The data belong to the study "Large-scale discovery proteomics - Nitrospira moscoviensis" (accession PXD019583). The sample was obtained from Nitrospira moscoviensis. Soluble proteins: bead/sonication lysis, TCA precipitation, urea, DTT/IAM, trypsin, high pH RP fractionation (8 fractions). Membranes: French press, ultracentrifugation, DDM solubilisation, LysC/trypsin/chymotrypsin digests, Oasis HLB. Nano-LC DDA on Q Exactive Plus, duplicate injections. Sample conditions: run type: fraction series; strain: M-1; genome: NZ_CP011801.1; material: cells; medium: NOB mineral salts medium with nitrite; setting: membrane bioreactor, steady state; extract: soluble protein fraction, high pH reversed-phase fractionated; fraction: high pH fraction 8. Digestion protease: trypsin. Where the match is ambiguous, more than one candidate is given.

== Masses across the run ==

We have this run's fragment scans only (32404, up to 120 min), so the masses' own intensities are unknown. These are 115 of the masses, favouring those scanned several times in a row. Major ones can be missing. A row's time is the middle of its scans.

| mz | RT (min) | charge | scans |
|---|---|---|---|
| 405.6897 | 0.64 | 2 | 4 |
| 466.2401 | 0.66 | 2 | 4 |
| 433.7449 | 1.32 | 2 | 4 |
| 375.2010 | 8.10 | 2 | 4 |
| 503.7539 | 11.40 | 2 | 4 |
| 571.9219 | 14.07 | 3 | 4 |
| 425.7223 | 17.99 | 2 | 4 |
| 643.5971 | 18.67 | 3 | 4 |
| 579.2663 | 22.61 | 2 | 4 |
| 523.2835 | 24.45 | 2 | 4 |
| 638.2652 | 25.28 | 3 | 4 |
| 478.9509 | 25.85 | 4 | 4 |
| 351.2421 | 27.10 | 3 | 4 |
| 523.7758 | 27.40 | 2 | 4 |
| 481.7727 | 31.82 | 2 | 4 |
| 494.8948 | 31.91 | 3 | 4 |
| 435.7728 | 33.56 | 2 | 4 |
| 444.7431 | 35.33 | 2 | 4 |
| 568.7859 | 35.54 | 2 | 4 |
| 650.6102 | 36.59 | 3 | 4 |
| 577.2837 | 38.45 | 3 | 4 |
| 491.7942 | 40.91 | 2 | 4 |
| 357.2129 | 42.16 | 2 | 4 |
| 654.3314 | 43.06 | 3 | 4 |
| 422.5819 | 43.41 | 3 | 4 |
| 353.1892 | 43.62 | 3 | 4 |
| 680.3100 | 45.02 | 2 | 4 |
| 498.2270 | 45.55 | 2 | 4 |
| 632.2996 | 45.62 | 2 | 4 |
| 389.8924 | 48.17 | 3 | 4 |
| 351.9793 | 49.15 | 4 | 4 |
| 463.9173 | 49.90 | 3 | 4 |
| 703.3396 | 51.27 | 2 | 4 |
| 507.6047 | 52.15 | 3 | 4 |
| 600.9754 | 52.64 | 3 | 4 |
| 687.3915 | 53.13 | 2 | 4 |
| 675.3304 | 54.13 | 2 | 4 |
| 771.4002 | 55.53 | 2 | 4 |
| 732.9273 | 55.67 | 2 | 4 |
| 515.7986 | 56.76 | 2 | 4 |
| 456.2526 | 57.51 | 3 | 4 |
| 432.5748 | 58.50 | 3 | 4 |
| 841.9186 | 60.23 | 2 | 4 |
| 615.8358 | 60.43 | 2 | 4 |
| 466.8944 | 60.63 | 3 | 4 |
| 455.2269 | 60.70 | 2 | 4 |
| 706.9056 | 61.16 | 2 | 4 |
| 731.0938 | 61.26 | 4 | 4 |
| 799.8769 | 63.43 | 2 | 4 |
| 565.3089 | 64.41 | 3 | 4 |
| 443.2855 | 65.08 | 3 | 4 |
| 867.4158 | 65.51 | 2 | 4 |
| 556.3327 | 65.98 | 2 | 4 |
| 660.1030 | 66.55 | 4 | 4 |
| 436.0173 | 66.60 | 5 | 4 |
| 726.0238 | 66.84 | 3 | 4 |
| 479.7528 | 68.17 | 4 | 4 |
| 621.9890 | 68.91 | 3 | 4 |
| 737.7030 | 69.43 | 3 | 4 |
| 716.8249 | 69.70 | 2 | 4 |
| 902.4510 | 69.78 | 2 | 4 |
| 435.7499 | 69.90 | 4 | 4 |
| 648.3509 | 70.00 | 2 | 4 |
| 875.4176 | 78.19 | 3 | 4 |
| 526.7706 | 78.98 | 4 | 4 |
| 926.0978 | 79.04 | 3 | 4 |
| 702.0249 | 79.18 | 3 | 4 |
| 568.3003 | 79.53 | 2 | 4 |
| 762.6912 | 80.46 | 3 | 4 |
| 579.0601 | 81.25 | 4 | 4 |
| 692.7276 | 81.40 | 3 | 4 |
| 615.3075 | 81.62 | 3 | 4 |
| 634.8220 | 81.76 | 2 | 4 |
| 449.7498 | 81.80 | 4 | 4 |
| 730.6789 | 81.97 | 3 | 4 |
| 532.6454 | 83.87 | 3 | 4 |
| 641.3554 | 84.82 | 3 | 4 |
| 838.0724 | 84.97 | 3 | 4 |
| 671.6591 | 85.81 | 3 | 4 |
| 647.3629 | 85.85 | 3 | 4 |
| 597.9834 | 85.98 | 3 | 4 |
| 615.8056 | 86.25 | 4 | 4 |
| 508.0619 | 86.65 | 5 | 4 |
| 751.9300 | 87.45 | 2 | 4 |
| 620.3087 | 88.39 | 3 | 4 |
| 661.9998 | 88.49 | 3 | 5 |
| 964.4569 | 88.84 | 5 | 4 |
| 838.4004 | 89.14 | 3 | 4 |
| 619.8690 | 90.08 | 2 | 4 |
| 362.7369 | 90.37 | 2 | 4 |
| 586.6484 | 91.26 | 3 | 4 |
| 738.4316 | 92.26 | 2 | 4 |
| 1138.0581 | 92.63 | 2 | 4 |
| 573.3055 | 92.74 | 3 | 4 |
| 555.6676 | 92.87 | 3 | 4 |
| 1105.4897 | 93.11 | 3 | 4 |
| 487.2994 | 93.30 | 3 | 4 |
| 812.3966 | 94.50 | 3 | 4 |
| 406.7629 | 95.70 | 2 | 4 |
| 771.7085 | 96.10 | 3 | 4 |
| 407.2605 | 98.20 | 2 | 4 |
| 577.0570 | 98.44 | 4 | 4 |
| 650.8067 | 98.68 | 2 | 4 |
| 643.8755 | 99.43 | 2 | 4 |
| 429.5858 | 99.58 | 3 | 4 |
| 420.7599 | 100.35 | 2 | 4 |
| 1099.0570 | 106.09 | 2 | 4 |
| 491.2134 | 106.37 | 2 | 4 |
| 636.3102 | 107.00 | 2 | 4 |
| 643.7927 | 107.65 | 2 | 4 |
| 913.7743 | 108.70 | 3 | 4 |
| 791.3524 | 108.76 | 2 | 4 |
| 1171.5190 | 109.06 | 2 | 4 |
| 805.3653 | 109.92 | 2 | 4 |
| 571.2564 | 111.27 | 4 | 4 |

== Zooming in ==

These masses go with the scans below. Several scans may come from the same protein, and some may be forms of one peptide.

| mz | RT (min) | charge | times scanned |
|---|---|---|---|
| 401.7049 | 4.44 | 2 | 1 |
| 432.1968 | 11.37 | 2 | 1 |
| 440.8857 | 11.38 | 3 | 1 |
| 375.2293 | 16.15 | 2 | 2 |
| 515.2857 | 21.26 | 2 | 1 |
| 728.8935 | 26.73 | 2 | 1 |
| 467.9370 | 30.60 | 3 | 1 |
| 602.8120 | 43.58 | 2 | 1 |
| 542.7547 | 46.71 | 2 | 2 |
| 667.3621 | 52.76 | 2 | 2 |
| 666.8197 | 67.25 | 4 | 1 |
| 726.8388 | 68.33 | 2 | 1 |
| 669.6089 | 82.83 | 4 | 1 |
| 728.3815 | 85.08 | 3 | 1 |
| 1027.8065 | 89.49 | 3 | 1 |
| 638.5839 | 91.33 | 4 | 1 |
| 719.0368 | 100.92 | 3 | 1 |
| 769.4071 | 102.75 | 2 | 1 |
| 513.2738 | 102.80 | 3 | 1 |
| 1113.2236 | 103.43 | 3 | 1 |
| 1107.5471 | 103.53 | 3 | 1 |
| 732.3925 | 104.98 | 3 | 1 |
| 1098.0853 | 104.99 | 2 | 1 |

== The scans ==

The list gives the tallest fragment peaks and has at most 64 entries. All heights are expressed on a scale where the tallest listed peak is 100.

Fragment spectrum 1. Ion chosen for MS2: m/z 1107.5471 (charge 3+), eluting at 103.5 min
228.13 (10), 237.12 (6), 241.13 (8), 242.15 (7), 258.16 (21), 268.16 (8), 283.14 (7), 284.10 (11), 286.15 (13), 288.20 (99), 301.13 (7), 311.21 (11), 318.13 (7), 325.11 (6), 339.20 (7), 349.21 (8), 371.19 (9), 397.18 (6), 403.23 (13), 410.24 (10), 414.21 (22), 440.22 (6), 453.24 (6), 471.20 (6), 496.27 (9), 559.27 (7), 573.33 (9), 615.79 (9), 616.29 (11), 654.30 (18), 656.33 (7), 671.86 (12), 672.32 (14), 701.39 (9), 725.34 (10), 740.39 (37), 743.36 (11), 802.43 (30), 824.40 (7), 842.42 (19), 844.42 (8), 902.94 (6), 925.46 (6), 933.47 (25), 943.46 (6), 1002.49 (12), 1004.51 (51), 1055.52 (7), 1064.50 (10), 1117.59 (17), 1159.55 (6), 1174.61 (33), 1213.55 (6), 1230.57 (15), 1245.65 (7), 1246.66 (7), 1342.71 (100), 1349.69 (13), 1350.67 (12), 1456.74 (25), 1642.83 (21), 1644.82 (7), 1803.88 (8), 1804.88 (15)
Proposed sequence: AAGMGGAGVAVTTDALATYWNPAGLAMTQAVDIR
Conf.: 99%
Protein: PorV/PorQ family protein (NITMOv2_2288, A0A0K2GCV8)
Peak assignments:
* 1342.71 = y(13)
* 288.20 = y(2)
* 1004.51 = y(9)
* 1174.61 = y(11)
* 802.43 = y(7)
* 933.47 = y(8)
* 1456.74 = y(14)
* 1642.83 = y(15)
* 842.42 = b(11)
* 654.30 = b(9)-H2O
* 1117.59 = y(10)
* 1230.57 = b(15)
* 672.32 = b(9)
* 403.23 = y(3)
* 671.86 = y(13)++
* 743.36 = b(10)
* 725.34 = b(10)-H2O
* 228.13 = internal AGV
* 410.24 = internal PAGLA
* 371.19 = internal DALA
* 573.33 = y(5)
* 701.39 = y(6)
* 824.40 = b(11)-H2O
* 318.13 = internal TTD
* 242.15 = internal AGL
* 339.20 = internal PAGL
* 301.13 = internal WN
* 1246.66 = y(12) isotope
* 1245.65 = y(12)
* 283.14 = internal NPA
* 1159.55 = b(14)
* 943.46 = b(12)
* 925.46 = b(12)-H2O

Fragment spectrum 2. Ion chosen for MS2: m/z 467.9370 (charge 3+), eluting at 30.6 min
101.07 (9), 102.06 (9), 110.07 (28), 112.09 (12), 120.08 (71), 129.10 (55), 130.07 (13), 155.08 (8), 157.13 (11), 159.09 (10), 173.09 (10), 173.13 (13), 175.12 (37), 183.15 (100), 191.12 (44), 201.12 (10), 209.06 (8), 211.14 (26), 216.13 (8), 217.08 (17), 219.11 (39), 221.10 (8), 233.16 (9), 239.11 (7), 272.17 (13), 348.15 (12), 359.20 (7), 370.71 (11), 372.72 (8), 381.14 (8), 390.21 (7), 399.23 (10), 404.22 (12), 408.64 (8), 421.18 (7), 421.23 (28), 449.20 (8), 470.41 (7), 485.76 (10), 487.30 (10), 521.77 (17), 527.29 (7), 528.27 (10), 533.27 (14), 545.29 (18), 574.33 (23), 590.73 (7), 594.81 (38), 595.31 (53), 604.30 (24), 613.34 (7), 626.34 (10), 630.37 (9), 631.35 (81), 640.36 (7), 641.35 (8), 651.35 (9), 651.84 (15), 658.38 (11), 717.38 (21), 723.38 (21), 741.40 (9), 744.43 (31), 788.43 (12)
Proposed sequence: KSISEILGSSKPR
Conf.: 99%
Protein: Uncharacterized protein (NITMOv2_1254, A0A0K2GAQ2)
Peak assignments:
* 631.35 = y(6)
* 175.12 = y(1)
* 744.43 = y(7)
* 574.33 = y(5)
* 545.29 = b(5)
* 272.17 = y(2)
* 112.09 = immonium R-NH3
* 658.38 = b(6)
* 487.30 = y(4)
* 399.23 = b(4)-NH3
* 528.27 = b(5)-NH3
* 102.06 = immonium E
* 641.35 = b(6)-NH3
* 372.72 = y(7)++
* 216.13 = b(2)
* 613.34 = y(6)-H2O
* 640.36 = b(6)-H2O

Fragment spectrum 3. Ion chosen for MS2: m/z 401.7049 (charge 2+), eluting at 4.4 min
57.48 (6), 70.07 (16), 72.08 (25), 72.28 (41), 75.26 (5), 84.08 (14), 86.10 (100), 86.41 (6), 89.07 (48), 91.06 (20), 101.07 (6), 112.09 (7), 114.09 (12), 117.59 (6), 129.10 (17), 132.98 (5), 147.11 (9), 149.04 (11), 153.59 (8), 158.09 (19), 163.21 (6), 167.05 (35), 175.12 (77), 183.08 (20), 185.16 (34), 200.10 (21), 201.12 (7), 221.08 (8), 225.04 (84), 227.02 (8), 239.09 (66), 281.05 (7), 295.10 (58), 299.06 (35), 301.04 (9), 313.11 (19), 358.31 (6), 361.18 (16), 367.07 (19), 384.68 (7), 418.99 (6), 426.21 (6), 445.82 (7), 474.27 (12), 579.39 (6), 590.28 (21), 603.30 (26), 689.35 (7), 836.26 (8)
Proposed sequence: AQELADR
Conf.: 95%
Protein: PorV/PorQ family protein (NITMOv2_2288, A0A0K2GCV8)
Peak assignments:
* 86.10 = immonium L/I
* 175.12 = y(1)
* 200.10 = b(2)
* 183.08 = b(2)-NH3
* 158.09 = y(1)-NH3
* 361.18 = y(3)
* 474.27 = y(4)
* 112.09 = immonium R-NH3
* 101.07 = immonium Q

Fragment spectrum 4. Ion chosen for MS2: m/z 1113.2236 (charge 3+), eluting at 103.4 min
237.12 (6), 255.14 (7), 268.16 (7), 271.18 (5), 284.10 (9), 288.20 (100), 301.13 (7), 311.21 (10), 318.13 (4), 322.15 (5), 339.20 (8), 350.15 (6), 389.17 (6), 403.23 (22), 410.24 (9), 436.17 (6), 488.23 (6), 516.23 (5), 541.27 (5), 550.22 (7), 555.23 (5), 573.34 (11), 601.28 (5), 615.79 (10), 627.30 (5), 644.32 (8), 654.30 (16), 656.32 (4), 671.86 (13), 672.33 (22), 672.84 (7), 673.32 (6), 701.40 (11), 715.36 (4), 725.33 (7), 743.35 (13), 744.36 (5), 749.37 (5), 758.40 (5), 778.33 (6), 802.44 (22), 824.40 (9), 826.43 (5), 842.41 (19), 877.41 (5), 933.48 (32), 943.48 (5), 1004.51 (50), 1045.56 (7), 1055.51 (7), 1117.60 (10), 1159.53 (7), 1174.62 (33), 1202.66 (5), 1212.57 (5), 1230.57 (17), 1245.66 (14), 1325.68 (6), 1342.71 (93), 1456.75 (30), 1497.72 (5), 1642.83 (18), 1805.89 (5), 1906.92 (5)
Proposed sequence: AAGMGGAGVAVTTDALATYW(ox)NPAGLAMTQAVDIR via the M+1 peak
Conf.: 90%
Protein: PorV/PorQ family protein (NITMOv2_2288, A0A0K2GCV8)
Peak assignments:
* 288.20 = y(2)
* 1342.71 = y(13)
* 1004.51 = y(9)
* 1174.62 = y(11)
* 933.48 = y(8)
* 1456.75 = y(14)
* 403.23 = y(3)
* 802.44 = y(7)
* 842.41 = b(11)
* 1230.57 = b(15)
* 654.30 = b(9)-H2O
* 1245.66 = y(12)
* 671.86 = y(13)++
* 743.35 = b(10)
* 701.40 = y(6)
* 1117.60 = y(10)
* 824.40 = b(11)-H2O
* 410.24 = internal PAGLA
* 339.20 = internal PAGL
* 1159.53 = b(14)
* 725.33 = b(10)-H2O
* 1325.68 = y(13)-NH3
* 389.17 = internal TTDA
* 1497.72 = b(18)-H2O
* 541.27 = internal PAGLAM
* 271.18 = y(2)-NH3
* 516.23 = b(7)
* 1212.57 = b(15)-H2O
* 555.23 = b(8)-H2O

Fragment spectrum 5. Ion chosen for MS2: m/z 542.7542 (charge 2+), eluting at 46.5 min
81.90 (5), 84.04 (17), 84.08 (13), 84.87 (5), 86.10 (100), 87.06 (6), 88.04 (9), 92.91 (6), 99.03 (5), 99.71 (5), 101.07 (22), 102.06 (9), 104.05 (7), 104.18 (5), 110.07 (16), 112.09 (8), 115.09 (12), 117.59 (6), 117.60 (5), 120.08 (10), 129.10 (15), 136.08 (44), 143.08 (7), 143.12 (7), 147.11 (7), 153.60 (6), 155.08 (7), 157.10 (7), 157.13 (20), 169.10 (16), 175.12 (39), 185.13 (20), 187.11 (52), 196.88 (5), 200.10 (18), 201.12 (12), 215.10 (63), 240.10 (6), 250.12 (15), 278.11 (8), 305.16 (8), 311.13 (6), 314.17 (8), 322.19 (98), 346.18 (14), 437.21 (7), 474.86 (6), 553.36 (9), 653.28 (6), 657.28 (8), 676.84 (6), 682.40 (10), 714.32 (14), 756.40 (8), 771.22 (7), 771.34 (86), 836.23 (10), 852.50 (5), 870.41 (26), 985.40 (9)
Proposed sequence: VDVGGGYDFR
Conf.: 99%
Protein: PorV/PorQ family protein (NITMOv2_2288, A0A0K2GCV8)
Peak assignments:
* 322.19 = y(2)
* 771.34 = y(7)
* 215.10 = b(2)
* 187.11 = a(2)
* 136.08 = immonium Y
* 175.12 = y(1)
* 870.41 = y(8)
* 129.10 = internal VG-CO
* 714.32 = y(6)
* 120.08 = immonium F
* 88.04 = immonium D
* 112.09 = immonium R-NH3
* 305.16 = y(2)-NH3
* 278.11 = internal GGY
* 314.17 = b(3)
* 157.10 = internal VG
* 437.21 = y(3)

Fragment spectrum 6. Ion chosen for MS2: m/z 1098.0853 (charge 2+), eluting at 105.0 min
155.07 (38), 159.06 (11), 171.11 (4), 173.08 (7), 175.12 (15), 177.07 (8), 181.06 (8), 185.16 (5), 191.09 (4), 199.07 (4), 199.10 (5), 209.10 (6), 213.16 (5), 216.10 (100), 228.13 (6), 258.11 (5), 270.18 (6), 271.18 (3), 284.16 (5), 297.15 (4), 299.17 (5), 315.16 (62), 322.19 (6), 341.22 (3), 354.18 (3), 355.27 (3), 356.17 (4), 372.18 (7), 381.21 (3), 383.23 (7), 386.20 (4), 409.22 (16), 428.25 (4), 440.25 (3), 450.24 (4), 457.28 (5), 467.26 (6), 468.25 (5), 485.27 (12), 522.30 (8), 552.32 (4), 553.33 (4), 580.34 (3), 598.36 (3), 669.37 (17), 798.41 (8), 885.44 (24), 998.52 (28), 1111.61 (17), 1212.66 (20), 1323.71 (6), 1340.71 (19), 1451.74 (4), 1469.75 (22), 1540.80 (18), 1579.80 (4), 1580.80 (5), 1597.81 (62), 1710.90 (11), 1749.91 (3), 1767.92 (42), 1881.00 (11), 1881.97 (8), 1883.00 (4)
Proposed sequence: SQVIGLGAEQTILSEFLSFR
Conf.: 99%
Protein: PorV/PorQ family protein (NITMOv2_2288, A0A0K2GCV8)
Peak assignments:
* 216.10 = b(2)
* 315.16 = b(3)
* 1597.81 = y(14)
* 1767.92 = y(16)
* 998.52 = y(8)
* 885.44 = y(7)
* 1469.75 = y(12)
* 1212.66 = y(10)
* 1340.71 = y(11)
* 1540.80 = y(13)
* 1111.61 = y(9)
* 669.37 = y(5)
* 409.22 = y(3)
* 175.12 = y(1)
* 485.27 = b(5)
* 1881.00 = y(17)
* 1710.90 = y(15)
* 522.30 = y(4)
* 798.41 = y(6)
* 467.26 = b(5)-H2O
* 322.19 = y(2)
* 270.18 = internal VIG
* 228.13 = internal QV
* 468.25 = b(5)-NH3
* 299.17 = internal GLGA
* 258.11 = internal EQ
* 185.16 = internal VI-CO
* 457.28 = a(5)
* 1580.80 = y(14)-NH3
* 213.16 = internal VI
* 297.15 = b(3)-H2O
* 199.07 = b(2)-NH3
* 171.11 = internal IG
* 1451.74 = y(12)-H2O
* 1579.80 = y(14)-H2O
* 428.25 = b(4)
* 598.36 = b(6)
* 580.34 = b(6)-H2O
* 1749.91 = y(16)-H2O
* 341.22 = internal QVI

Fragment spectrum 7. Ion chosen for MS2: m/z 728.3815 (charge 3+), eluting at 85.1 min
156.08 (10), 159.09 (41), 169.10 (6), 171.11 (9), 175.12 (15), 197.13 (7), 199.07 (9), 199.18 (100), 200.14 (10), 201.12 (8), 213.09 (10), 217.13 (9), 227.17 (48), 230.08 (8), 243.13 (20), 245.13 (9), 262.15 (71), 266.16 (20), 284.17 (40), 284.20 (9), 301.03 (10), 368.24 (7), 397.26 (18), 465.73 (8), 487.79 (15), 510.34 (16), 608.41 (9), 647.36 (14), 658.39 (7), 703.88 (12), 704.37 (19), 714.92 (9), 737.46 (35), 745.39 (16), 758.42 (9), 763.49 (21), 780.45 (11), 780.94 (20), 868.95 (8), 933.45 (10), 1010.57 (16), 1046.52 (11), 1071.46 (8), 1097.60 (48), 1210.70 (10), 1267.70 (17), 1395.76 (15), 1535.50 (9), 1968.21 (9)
Proposed sequence: ILETDSEGAGISSWGAVLLHK
Conf.: 99%
Protein: Uncharacterized protein (NITMOv2_1254, A0A0K2GAQ2)
Peak assignments:
* 199.18 = a(2)
* 1097.60 = y(10)
* 227.17 = b(2)
* 159.09 = immonium W
* 284.17 = y(2)
* 737.46 = y(7)
* 266.16 = y(2)-H2O
* 243.13 = internal LE
* 397.26 = y(3)
* 1267.70 = y(12)
* 510.34 = y(4)
* 1010.57 = y(9)
* 1395.76 = y(14)
* 1210.70 = y(11)
* 171.11 = internal GI
* 201.12 = internal IS

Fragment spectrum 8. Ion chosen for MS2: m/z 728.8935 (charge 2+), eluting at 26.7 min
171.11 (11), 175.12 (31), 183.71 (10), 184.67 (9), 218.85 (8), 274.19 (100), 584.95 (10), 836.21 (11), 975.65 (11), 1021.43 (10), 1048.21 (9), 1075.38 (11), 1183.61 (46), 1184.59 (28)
Proposed sequence: AVVTGQAIDRGDVR
Conf.: 60%
Protein: PorV/PorQ family protein (NITMOv2_2288, A0A0K2GCV8), if the peptide is right
Peak assignments:
* 274.19 = y(2)
* 1183.61 = b(12)
* 175.12 = y(1)
* 171.11 = b(2)

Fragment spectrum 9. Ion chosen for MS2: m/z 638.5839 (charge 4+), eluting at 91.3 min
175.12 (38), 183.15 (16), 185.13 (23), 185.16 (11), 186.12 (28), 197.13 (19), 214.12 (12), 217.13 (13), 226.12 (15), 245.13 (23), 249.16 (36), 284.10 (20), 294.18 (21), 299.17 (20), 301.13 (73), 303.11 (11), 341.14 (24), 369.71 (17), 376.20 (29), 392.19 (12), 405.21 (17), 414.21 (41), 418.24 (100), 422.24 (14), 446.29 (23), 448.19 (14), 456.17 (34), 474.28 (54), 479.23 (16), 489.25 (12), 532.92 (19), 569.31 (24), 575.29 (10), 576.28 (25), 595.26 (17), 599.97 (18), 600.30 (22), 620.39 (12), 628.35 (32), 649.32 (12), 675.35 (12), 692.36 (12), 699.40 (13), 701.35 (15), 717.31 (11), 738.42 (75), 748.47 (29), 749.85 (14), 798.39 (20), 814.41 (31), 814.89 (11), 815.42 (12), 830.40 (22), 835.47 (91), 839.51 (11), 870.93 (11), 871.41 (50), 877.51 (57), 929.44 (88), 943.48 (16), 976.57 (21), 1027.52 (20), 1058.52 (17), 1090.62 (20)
Proposed sequence: YHLTSDLLDKQSMLAPPFFSIK
Conf.: 90%
Protein: Uncharacterized protein (NITMOv2_1254, A0A0K2GAQ2)
Peak assignments:
* 418.24 = y(7)++
* 835.47 = y(7)
* 738.42 = y(6)
* 301.13 = b(2)
* 414.21 = b(3)
* 814.41 = b(14)-H2O++
* 576.28 = internal PPFFS
* 830.40 = b(7)
* 1058.52 = b(9)
* 369.71 = y(6)++
* 479.23 = internal PFFS
* 943.48 = b(8)
* 701.35 = b(12)++
* 392.19 = internal PFF
* 489.25 = internal PPFF
* 649.32 = b(11)-NH3++
* 814.89 = b(14)-NH3++
* 717.31 = b(6)
Further peaks fit a co-eluting peptide: RLGFPGADDLGNMFQFK, 3+, precursor 638.31. Ions: y(2) 294.18, y(3) 422.24, b(4) 474.28, y(4) 569.31, b(6) 628.35, y(7) 871.41, b(9) 929.44

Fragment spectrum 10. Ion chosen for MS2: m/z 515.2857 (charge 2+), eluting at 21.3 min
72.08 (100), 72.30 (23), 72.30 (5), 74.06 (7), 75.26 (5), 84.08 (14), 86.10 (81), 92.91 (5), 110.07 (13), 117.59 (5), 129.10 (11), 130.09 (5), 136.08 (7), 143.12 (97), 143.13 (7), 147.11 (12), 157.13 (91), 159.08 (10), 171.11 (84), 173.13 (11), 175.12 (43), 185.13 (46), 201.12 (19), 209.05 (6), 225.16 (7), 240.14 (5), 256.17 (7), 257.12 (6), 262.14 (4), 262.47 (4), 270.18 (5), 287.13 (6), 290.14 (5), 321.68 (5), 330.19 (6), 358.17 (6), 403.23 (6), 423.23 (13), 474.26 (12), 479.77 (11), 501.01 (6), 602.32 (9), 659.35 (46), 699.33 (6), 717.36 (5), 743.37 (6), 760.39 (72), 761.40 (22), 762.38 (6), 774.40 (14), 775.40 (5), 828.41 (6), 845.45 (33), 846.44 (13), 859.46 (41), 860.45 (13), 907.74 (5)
Proposed sequence: AVVTGQAIDR
Conf.: 99%
Protein: PorV/PorQ family protein (NITMOv2_2288, A0A0K2GCV8)
Peak assignments:
* 72.08 = immonium V
* 143.12 = a(2)
* 157.13 = internal AI-CO
* 171.11 = b(2)
* 86.10 = immonium L/I
* 760.39 = y(7)
* 659.35 = y(6)
* 185.13 = internal AI
* 175.12 = y(1)
* 859.46 = y(8)
* 201.12 = internal VT
* 474.26 = y(4)
* 479.77 = y(9)++
* 173.13 = internal VT-CO
* 159.08 = internal TG
* 602.32 = y(5)
* 74.06 = immonium T
* 287.13 = internal TGQ
* 358.17 = internal TGQA
* 403.23 = y(3)
* 743.37 = y(7)-NH3
* 257.12 = internal GQA
* 270.18 = b(3)
* 290.14 = y(2)

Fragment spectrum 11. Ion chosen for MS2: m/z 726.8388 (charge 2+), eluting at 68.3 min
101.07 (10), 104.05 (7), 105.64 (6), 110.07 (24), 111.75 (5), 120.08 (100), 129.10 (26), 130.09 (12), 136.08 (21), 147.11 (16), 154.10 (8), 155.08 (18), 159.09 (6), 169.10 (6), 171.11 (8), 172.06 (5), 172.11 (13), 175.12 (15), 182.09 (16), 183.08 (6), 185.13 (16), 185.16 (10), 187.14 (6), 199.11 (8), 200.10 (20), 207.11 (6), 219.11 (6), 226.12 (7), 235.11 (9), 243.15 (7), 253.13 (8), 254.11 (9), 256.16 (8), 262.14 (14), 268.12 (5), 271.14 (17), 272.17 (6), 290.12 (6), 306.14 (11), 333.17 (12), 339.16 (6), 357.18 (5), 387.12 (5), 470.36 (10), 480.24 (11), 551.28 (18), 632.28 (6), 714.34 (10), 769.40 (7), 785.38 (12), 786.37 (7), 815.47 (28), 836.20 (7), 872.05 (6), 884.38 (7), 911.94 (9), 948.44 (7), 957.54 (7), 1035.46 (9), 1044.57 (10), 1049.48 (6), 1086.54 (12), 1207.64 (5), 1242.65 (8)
Proposed sequence: QAAFSYAYAFADK
Conf.: 99%
Protein: PorV/PorQ family protein (NITMOv2_2288, A0A0K2GCV8)
Peak assignments:
* 120.08 = immonium F
* 129.10 = y(1)-H2O
* 136.08 = immonium Y
* 200.10 = b(2)
* 551.28 = y(5)
* 271.14 = b(3)
* 182.09 = b(2)-H2O
* 147.11 = y(1)
* 262.14 = y(2)
* 172.11 = a(2)
* 333.17 = y(3)
* 130.09 = y(1)-NH3
* 785.38 = y(7)
* 306.14 = internal AFS
* 480.24 = y(4)
* 101.07 = a(1)
* 714.34 = y(6)
* 254.11 = b(3)-NH3
* 235.11 = internal FS
* 253.13 = b(3)-H2O
* 948.44 = y(8)
* 219.11 = internal AF
* 183.08 = b(2)-NH3
* 207.11 = internal FS-CO

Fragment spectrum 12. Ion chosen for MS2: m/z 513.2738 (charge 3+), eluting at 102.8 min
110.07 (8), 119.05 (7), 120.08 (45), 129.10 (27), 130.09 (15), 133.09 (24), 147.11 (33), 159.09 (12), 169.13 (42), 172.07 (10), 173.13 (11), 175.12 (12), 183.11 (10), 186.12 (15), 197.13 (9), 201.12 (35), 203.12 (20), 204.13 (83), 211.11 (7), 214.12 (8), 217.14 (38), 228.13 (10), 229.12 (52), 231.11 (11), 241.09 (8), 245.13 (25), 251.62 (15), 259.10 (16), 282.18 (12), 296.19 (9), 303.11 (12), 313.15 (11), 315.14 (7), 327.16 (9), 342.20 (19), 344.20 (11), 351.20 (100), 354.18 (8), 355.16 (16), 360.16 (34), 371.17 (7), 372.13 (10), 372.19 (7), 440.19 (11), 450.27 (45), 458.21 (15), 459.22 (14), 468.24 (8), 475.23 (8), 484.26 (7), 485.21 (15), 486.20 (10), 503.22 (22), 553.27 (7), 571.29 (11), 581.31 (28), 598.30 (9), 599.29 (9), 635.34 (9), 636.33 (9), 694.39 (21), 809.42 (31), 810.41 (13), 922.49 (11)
Proposed sequence: LMGNSLLDLMVFGK
Conf.: 99%
Protein: Succinate dehydrogenase/fumarate reductase, flavoprotein subunit (sdhA or nadB, A0A0K2G833)
Peak assignments:
* 351.20 = y(3)
* 204.13 = y(2)
* 229.12 = internal LD
* 450.27 = y(4)
* 120.08 = immonium F
* 217.14 = a(2)
* 201.12 = internal SL
* 360.16 = internal DLM
* 147.11 = y(1)
* 809.42 = y(7)
* 581.31 = y(5)
* 129.10 = y(1)-H2O
* 245.13 = b(2)
* 503.22 = b(5)
* 694.39 = y(6)
* 203.12 = internal MV-CO
* 342.20 = internal LLD
* 259.10 = internal GNS
* 485.21 = b(5)-H2O
* 186.12 = y(2)-H2O
* 130.09 = y(1)-NH3
* 459.22 = internal DLMV
* 303.11 = internal MGN
* 173.13 = internal SL-CO
* 344.20 = internal LMV
* 922.49 = y(8)
* 231.11 = internal MV
* 172.07 = internal GN
* 486.20 = b(5)-NH3
* 183.11 = internal SL-H2O
* 598.30 = b(6)-H2O
* 599.29 = b(6)-NH3
* 475.23 = a(5)
* 241.09 = internal GNS-H2O
* 372.19 = internal GNSL

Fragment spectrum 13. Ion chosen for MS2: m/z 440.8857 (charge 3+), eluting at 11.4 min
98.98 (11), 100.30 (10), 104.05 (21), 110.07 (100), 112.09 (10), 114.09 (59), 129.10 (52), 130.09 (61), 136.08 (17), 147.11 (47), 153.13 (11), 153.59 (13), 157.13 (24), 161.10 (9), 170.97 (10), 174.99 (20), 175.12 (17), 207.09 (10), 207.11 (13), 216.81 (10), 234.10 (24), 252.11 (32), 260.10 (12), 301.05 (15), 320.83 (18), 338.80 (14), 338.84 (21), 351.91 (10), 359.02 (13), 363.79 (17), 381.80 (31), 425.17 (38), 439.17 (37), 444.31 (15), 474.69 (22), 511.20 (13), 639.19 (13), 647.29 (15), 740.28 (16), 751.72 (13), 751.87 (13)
Proposed sequence: GGHMQNDHALLK
Conf.: 99%
Protein: Succinate dehydrogenase/fumarate reductase, flavoprotein subunit (sdhA or nadB, A0A0K2G833)
Peak assignments:
* 110.07 = immonium H
* 130.09 = y(1)-NH3
* 129.10 = y(1)-H2O
* 147.11 = y(1)
* 439.17 = b(8)++
* 252.11 = b(3)
* 234.10 = b(3)-H2O
* 474.69 = b(9)++
* 104.05 = immonium M
* 740.28 = b(7)
* 444.31 = y(4)
* 511.20 = b(5)
* 260.10 = internal MQ

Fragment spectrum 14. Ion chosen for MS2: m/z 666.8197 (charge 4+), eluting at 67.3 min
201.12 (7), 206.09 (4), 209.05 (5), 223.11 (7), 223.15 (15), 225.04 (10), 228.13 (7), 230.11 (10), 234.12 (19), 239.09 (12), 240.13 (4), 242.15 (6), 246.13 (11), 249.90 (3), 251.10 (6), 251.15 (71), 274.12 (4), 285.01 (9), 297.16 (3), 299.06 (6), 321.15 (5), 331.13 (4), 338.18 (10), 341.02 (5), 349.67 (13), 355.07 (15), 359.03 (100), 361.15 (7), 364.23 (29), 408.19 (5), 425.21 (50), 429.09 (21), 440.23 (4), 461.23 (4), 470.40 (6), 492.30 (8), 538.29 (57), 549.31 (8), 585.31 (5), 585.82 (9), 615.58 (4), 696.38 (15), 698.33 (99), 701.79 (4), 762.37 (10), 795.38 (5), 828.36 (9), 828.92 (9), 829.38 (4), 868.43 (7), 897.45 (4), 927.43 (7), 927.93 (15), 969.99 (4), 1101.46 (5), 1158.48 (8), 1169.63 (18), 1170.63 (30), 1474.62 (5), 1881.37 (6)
Proposed sequence: LHIQGFPTSNHYGATGDGLC(cam)LSYR
Conf.: 99%
Protein: Succinate dehydrogenase/fumarate reductase, flavoprotein subunit (sdhA or nadB, A0A0K2G833)
Peak assignments:
* 698.33 = y(5)
* 251.15 = b(2)
* 538.29 = y(4)
* 425.21 = y(3)
* 364.23 = b(3)
* 223.15 = a(2)
* 927.93 = b(18)++ isotope
* 696.38 = b(6)
* 349.67 = y(5)++
* 246.13 = internal LC(cam)-CO
* 338.18 = y(2)
* 762.37 = b(14)++
* 230.11 = internal GAT
* 549.31 = b(5)
* 492.30 = b(4)
* 927.43 = b(18)++
* 223.11 = internal SY-CO
* 201.12 = internal LS
* 868.43 = y(7)
* 361.15 = internal C(cam)LS
* 242.15 = internal IQ
* 251.10 = internal SY
* 408.19 = y(3)-NH3
* 321.15 = y(2)-NH3
* 274.12 = internal LC(cam)

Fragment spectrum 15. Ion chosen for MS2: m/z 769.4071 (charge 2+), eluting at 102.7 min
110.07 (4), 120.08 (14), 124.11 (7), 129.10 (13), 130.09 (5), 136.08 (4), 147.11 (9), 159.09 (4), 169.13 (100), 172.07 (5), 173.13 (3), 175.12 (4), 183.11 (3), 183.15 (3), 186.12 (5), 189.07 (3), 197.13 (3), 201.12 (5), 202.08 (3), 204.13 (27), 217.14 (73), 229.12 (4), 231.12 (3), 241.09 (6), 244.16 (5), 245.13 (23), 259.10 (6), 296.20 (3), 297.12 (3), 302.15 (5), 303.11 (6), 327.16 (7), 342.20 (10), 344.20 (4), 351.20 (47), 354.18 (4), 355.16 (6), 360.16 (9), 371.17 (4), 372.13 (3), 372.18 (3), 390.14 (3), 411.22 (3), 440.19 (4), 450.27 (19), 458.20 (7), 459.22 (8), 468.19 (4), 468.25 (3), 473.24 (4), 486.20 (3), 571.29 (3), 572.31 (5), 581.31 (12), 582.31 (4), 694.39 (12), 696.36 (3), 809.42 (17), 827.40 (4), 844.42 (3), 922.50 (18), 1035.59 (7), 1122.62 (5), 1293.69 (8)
Same neutral mass as scan 12, in a different charge state and at about the same time. Recurring here: scan 12's y(1), y(2), y(3), y(4), y(5), y(6), y(7) and y(8).
Proposed sequence: LMGNSLLDLMVFGK
Conf.: 99%
Protein: Succinate dehydrogenase/fumarate reductase, flavoprotein subunit (sdhA or nadB, A0A0K2G833)
Peak assignments:
* 217.14 = a(2)
* 351.20 = y(3)
* 204.13 = y(2)
* 245.13 = b(2)
* 450.27 = y(4)
* 922.50 = y(8)
* 809.42 = y(7)
* 120.08 = immonium F
* 129.10 = y(1)-H2O
* 581.31 = y(5)
* 694.39 = y(6)
* 342.20 = internal LLD
* 147.11 = y(1)
* 360.16 = internal DLM
* 459.22 = internal DLMV
* 1293.69 = y(12)
* 1035.59 = y(9)
* 259.10 = internal GNS
* 303.11 = internal MGN
* 241.09 = internal GNS-H2O
* 302.15 = b(3)
* 186.12 = y(2)-H2O
* 172.07 = internal GN
* 130.09 = y(1)-NH3
* 1122.62 = y(10)
* 201.12 = internal SL
* 827.40 = b(8)-NH3
* 344.20 = internal LMV
* 473.24 = internal LDLM
* 229.12 = internal LD
* 173.13 = internal SL-CO
* 189.07 = internal MG
* 372.18 = internal GNSL
* 486.20 = b(5)-NH3
* 183.11 = internal SL-H2O
* 390.14 = internal MGNS
* 231.12 = internal MV
* 844.42 = b(8)
* 202.08 = internal NS

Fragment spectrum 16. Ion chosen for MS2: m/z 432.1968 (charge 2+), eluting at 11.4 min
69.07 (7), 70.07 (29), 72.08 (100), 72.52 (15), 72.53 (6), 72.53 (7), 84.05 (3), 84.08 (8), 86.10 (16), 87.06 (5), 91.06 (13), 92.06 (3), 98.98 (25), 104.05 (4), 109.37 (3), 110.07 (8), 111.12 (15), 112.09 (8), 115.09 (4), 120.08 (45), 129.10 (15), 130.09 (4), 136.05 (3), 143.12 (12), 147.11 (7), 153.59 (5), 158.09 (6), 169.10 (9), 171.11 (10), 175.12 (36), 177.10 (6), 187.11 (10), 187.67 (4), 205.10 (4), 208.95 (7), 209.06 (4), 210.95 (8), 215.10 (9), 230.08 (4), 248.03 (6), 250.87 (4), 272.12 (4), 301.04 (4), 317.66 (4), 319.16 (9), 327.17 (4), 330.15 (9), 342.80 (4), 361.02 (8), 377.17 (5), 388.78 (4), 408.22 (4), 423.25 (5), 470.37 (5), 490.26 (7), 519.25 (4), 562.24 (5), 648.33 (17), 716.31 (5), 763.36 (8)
Proposed sequence: FGPNEGDK
Conf.: 98%
Protein: Succinate dehydrogenase/fumarate reductase, flavoprotein subunit (sdhA or nadB, A0A0K2G833)
Peak assignments:
* 120.08 = immonium F
* 70.07 = immonium P
* 129.10 = y(1)-H2O
* 330.15 = y(6)++
* 319.16 = y(3)
* 84.08 = immonium K-NH3
* 147.11 = y(1)
* 177.10 = a(2)
* 87.06 = immonium N
* 716.31 = y(7)
* 562.24 = y(5)
* 205.10 = b(2)
* 130.09 = y(1)-NH3
* 84.05 = immonium E-H2O
Further peaks fit a co-eluting peptide: VDGTLSDR, 2+, precursor 431.71. Ions: y(1) 175.12, b(2) 215.10, b(3) 272.12, y(3) 377.17, y(4) 490.26, y(6) 648.33, y(7) 763.36

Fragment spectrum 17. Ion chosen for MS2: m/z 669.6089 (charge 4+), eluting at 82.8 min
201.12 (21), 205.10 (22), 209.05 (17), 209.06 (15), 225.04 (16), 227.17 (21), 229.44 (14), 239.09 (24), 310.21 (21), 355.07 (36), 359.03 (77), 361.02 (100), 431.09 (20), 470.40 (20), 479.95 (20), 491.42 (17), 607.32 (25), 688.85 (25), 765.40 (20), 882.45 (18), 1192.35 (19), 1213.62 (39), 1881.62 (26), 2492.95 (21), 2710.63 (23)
Proposed sequence: FGIDISKDPVLIYPTLHYQNGGVK via the M+1 peak
Conf.: 60%
Protein: Succinate dehydrogenase/fumarate reductase, flavoprotein subunit (sdhA or nadB, A0A0K2G833), if the peptide is right
Peak assignments:
* 1213.62 = y(11)
* 607.32 = y(11)++
* 688.85 = y(12)++
* 205.10 = b(2)
* 765.40 = y(7)

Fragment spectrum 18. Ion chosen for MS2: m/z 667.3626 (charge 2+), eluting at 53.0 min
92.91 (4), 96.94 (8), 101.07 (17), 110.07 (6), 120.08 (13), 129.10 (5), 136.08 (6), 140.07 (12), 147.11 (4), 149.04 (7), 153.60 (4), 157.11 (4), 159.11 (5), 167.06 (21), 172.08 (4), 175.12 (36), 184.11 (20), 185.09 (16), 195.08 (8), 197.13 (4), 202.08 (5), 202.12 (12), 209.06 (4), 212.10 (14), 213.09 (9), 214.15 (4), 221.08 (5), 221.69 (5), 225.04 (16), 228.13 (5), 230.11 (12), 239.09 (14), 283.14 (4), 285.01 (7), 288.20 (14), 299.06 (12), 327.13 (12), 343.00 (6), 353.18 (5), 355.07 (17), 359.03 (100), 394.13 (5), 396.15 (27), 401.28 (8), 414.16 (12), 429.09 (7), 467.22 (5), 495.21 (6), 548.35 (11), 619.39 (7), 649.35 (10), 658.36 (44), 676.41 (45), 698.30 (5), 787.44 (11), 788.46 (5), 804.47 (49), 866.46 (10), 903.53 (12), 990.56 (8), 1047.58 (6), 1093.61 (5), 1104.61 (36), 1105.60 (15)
Proposed sequence: QTGGSVQGAFLLR
Conf.: 99%
Protein: PorV/PorQ family protein (NITMOv2_2288, A0A0K2GCV8)
Peak assignments:
* 804.47 = y(7)
* 676.41 = y(6)
* 658.36 = prec-H2O++
* 175.12 = y(1)
* 1104.61 = y(11)
* 101.07 = a(1)
* 212.10 = b(2)-H2O
* 288.20 = y(2)
* 120.08 = immonium F
* 202.12 = a(2)
* 414.16 = b(5)-NH3
* 903.53 = y(8)
* 230.11 = b(2)
* 327.13 = b(4)-NH3
* 787.44 = y(7)-NH3
* 548.35 = y(4)
* 213.09 = b(2)-NH3
* 401.28 = y(3)
* 990.56 = y(9)
* 619.39 = y(5)
* 1047.58 = y(10)
* 698.30 = b(8)-NH3
* 228.13 = internal VQ
* 202.08 = internal GGS
* 157.11 = y(1)-H2O

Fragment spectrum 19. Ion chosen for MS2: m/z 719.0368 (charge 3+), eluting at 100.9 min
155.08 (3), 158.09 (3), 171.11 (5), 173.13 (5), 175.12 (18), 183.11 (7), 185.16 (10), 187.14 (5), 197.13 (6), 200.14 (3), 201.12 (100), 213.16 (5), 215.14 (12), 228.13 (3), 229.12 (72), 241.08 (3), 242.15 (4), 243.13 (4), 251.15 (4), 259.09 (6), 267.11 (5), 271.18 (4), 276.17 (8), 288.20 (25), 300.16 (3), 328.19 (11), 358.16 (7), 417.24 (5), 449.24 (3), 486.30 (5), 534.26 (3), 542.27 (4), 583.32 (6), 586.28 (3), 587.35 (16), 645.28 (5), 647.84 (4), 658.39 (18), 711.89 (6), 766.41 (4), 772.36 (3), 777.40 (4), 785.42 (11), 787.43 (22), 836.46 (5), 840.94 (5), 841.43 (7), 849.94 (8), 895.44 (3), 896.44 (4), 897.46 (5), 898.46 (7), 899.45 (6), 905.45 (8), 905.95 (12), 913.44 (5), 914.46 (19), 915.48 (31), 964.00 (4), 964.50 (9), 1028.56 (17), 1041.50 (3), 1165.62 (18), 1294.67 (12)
Proposed sequence: DLVEEFKEHLQEAGIEIR
Conf.: 99%
Protein: Uncharacterized protein (NITMOv2_1254, A0A0K2GAQ2)
Peak assignments:
* 201.12 = a(2)
* 229.12 = b(2)
* 915.48 = y(8)
* 288.20 = y(2)
* 787.43 = y(7)
* 914.46 = y(15)++
* 175.12 = y(1)
* 1165.62 = y(10)
* 658.39 = y(6)
* 1028.56 = y(9)
* 587.35 = y(5)
* 905.95 = y(15)-NH3++
* 1294.67 = y(11)
* 215.14 = internal IE-CO
* 785.42 = y(13)++
* 328.19 = b(3)
* 185.16 = internal LV-CO
* 276.17 = internal FK
* 849.94 = y(14)++
* 905.45 = y(15)-H2O++
* 841.43 = y(14)-NH3++
* 358.16 = internal VEE
* 898.46 = y(8)-NH3
* 259.09 = internal EE
* 711.89 = y(12)++
* 583.32 = y(10)++
* 417.24 = y(3)
* 171.11 = internal GI
* 267.11 = internal EH
* 213.16 = internal LV
* 840.94 = y(14)-H2O++
* 251.15 = internal HL
* 242.15 = internal LQ
* 271.18 = y(2)-NH3
* 964.00 = y(16)++
* 542.27 = internal FKEH
* 647.84 = y(11)++
* 243.13 = internal IE
* 158.09 = y(1)-NH3
* 449.24 = y(8)-H2O++
* 534.26 = internal EEFK
* 586.28 = b(5)
* 241.08 = internal EE-H2O
* 300.16 = internal GIE

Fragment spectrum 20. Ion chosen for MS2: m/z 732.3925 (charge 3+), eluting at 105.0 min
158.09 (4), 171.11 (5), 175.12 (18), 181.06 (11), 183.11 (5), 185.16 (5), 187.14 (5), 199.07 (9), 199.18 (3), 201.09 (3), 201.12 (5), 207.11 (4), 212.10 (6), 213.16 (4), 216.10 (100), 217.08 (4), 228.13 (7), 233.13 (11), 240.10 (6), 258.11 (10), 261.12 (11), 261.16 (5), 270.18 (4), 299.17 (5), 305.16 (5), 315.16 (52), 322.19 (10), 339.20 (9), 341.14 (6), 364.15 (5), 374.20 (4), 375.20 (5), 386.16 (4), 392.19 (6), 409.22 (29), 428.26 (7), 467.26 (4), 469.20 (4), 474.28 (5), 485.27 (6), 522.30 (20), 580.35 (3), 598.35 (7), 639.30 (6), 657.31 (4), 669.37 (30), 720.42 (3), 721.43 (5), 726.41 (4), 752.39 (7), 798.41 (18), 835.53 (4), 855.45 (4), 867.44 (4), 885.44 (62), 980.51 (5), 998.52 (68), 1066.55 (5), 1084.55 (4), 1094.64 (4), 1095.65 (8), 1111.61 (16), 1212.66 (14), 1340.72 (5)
Same neutral mass as scan 6, in a different charge state and at about the same time. Shared peaks include that scan's y(4), y(5), y(6), y(7), y(8), y(9), y(10) and y(11).
Proposed sequence: SQVIGLGAEQTILSEFLSFR
Conf.: 99%
Protein: PorV/PorQ family protein (NITMOv2_2288, A0A0K2GCV8)
Peak assignments:
* 216.10 = b(2)
* 998.52 = y(8)
* 885.44 = y(7)
* 315.16 = b(3)
* 669.37 = y(5)
* 409.22 = y(3)
* 522.30 = y(4)
* 175.12 = y(1)
* 798.41 = y(6)
* 1111.61 = y(9)
* 1212.66 = y(10)
* 258.11 = internal EQ
* 322.19 = y(2)
* 199.07 = b(2)-NH3
* 228.13 = internal QV
* 598.35 = b(6)
* 485.27 = b(5)
* 240.10 = internal EQ-H2O
* 392.19 = y(3)-NH3
* 364.15 = internal SEF
* 1340.72 = y(11)
* 299.17 = internal GLGA
* 305.16 = y(2)-NH3
* 1066.55 = b(11)-H2O
* 185.16 = internal VI-CO
* 171.11 = internal IG
* 980.51 = y(8)-H2O
* 201.12 = internal LS
* 183.11 = internal LS-H2O
* 270.18 = internal VIG
* 158.09 = y(1)-NH3
* 726.41 = b(8)
* 855.45 = b(9)
* 867.44 = y(7)-H2O
* 213.16 = internal VI
* 217.08 = internal SE
* 467.26 = b(5)-H2O
* 386.16 = internal GAEQ
* 1084.55 = b(11)
* 201.09 = internal AE
* 580.35 = b(6)-H2O

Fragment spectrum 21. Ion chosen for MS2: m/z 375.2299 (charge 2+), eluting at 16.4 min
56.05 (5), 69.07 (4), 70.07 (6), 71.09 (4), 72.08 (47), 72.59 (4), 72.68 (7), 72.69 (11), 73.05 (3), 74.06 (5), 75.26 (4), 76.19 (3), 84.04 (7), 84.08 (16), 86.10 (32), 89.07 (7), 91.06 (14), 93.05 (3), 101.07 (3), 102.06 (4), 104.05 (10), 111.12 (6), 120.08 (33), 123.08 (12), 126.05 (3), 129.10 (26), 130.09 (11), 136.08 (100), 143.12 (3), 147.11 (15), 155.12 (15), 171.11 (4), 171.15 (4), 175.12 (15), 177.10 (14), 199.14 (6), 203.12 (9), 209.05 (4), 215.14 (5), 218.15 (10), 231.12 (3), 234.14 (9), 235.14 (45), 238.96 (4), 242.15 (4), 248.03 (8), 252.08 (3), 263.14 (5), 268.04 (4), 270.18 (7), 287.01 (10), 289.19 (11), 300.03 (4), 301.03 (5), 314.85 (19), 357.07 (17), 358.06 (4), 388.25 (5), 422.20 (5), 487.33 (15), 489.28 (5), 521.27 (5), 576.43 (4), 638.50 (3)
Proposed sequence: YVVVAAK
Conf.: 99%
Protein: Succinate dehydrogenase/fumarate reductase, flavoprotein subunit (sdhA or nadB, A0A0K2G833)
Peak assignments:
* 136.08 = immonium Y
* 72.08 = immonium V
* 235.14 = a(2)
* 129.10 = y(1)-H2O
* 84.08 = immonium K-NH3
* 147.11 = y(1)
* 487.33 = y(5)
* 289.19 = y(3)
* 130.09 = y(1)-NH3
* 218.15 = y(2)
* 270.18 = internal VVA
* 263.14 = b(2)
* 388.25 = y(4)
* 242.15 = internal VAA

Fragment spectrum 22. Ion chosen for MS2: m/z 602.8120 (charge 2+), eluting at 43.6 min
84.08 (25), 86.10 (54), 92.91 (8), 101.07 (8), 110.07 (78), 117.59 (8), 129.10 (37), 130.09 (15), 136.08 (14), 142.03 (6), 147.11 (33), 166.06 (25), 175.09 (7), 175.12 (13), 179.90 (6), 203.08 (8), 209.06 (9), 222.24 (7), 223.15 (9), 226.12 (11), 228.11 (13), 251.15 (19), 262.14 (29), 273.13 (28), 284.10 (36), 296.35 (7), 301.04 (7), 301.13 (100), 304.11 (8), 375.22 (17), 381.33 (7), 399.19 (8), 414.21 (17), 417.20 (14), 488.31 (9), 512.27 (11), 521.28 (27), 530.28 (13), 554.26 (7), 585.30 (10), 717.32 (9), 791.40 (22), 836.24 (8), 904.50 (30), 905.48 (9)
Against scan 9, the neutral mass is about 1346.70 Da lighter. Recurring here: that scan's b(2), b(3) and b(6).
Proposed sequence: YHLTSDLLDK
Conf.: 99%
Protein: Uncharacterized protein (NITMOv2_1254, A0A0K2GAQ2)
Peak assignments:
* 301.13 = b(2)
* 110.07 = immonium H
* 86.10 = immonium L/I
* 129.10 = y(1)-H2O
* 147.11 = y(1)
* 904.50 = y(8)
* 262.14 = y(2)
* 273.13 = a(2)
* 521.28 = y(9)++
* 84.08 = immonium K-NH3
* 791.40 = y(7)
* 251.15 = internal HL
* 375.22 = y(3)
* 414.21 = b(3)
* 130.09 = y(1)-NH3
* 417.20 = internal LTSD
* 136.08 = immonium Y
* 512.27 = y(9)-H2O++
* 223.15 = internal HL-CO
* 717.32 = b(6)
* 488.31 = y(4)
* 304.11 = internal TSD

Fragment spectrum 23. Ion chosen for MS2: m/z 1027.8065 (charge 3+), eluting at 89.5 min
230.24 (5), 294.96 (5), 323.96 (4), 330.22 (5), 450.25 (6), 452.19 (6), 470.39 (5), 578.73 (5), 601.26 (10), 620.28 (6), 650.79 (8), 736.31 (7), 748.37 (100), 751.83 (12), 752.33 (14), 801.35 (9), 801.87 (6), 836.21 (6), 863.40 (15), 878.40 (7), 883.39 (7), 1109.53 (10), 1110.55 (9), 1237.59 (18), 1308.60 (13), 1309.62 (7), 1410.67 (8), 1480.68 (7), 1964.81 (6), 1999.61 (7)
Proposed sequence: GHFGEHAFGFNVSDVATAGAFVDPSNQFR
Conf.: 90%
Protein: PorV/PorQ family protein (NITMOv2_2288, A0A0K2GCV8)
Peak assignments:
* 748.37 = y(6)
* 1237.59 = y(11)
* 863.40 = y(7)
* 752.33 = b(14)++ isotope
* 751.83 = b(14)++
* 1109.53 = y(9)
* 601.26 = b(11)++
* 801.35 = b(15)++
* 650.79 = b(12)++
* 878.40 = b(17)-H2O++
* 883.39 = b(8)
* 736.31 = b(7)
* 450.25 = y(3)

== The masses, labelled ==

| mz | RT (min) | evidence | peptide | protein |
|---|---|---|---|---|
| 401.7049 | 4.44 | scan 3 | AQELADR | PorV/PorQ family protein (A0A0K2GCV8) |
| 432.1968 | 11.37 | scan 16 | FGPNEGDK | sdhA or nadB |
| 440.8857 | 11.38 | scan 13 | GGHMQNDHALLK | sdhA or nadB |
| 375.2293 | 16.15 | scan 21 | YVVVAAK | sdhA or nadB |
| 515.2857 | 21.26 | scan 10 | AVVTGQAIDR | PorV/PorQ family protein (A0A0K2GCV8) |
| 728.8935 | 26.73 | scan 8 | AVVTGQAIDRGDVR (uncertain) | PorV/PorQ family protein (A0A0K2GCV8), if the peptide is right |
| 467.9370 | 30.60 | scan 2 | KSISEILGSSKPR | Uncharacterized protein (A0A0K2GAQ2) |
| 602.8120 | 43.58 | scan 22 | YHLTSDLLDK | Uncharacterized protein (A0A0K2GAQ2) |
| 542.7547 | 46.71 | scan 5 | VDVGGGYDFR | PorV/PorQ family protein (A0A0K2GCV8) |
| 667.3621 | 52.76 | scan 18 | QTGGSVQGAFLLR | PorV/PorQ family protein (A0A0K2GCV8) |
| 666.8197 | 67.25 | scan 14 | LHIQGFPTSNHYGATGDGLC(cam)LSYR | sdhA or nadB |
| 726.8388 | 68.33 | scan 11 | QAAFSYAYAFADK | PorV/PorQ family protein (A0A0K2GCV8) |
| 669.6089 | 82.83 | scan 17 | FGIDISKDPVLIYPTLHYQNGGVK via the M+1 peak (uncertain) | sdhA or nadB, if the peptide is right |
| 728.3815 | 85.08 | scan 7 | ILETDSEGAGISSWGAVLLHK | Uncharacterized protein (A0A0K2GAQ2) |
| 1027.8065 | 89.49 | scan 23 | GHFGEHAFGFNVSDVATAGAFVDPSNQFR | PorV/PorQ family protein (A0A0K2GCV8) |
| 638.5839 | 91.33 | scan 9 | YHLTSDLLDKQSMLAPPFFSIK | Uncharacterized protein (A0A0K2GAQ2) |
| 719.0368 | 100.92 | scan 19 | DLVEEFKEHLQEAGIEIR | Uncharacterized protein (A0A0K2GAQ2) |
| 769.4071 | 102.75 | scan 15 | LMGNSLLDLMVFGK | sdhA or nadB |
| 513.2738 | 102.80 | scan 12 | LMGNSLLDLMVFGK | sdhA or nadB |
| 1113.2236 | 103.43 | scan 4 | AAGMGGAGVAVTTDALATYW(ox)NPAGLAMTQAVDIR via the M+1 peak | PorV/PorQ family protein (A0A0K2GCV8) |
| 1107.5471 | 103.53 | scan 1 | AAGMGGAGVAVTTDALATYWNPAGLAMTQAVDIR | PorV/PorQ family protein (A0A0K2GCV8) |
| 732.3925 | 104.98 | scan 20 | SQVIGLGAEQTILSEFLSFR | PorV/PorQ family protein (A0A0K2GCV8) |
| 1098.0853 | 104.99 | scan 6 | SQVIGLGAEQTILSEFLSFR | PorV/PorQ family protein (A0A0K2GCV8) |

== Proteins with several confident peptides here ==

- Scans 1, 3, 4, 5, 6, 10, 11, 18, 20 and 23: 8 peptides of PorV/PorQ family protein (NITMOv2_2288, A0A0K2GCV8). These scans cover residues 33-76, 97-103, 121-162, 168-180, 297-316 and 345-354 of its 368 residues. Scan 8 may belong here too.
- Scans 2, 7, 9, 19 and 22: 5 peptides of Uncharacterized protein (NITMOv2_1254, A0A0K2GAQ2). These scans cover residues 7-37, 77-97 and 127-148 of its 158 residues.
- Scans 12, 13, 14, 15, 16 and 21: 5 peptides of Succinate dehydrogenase/fumarate reductase, flavoprotein subunit (sdhA or nadB, A0A0K2G833). These scans cover residues 51-58, 150-161, 258-264, 276-299 and 461-474 of its 527 residues. Scan 17 may belong here too.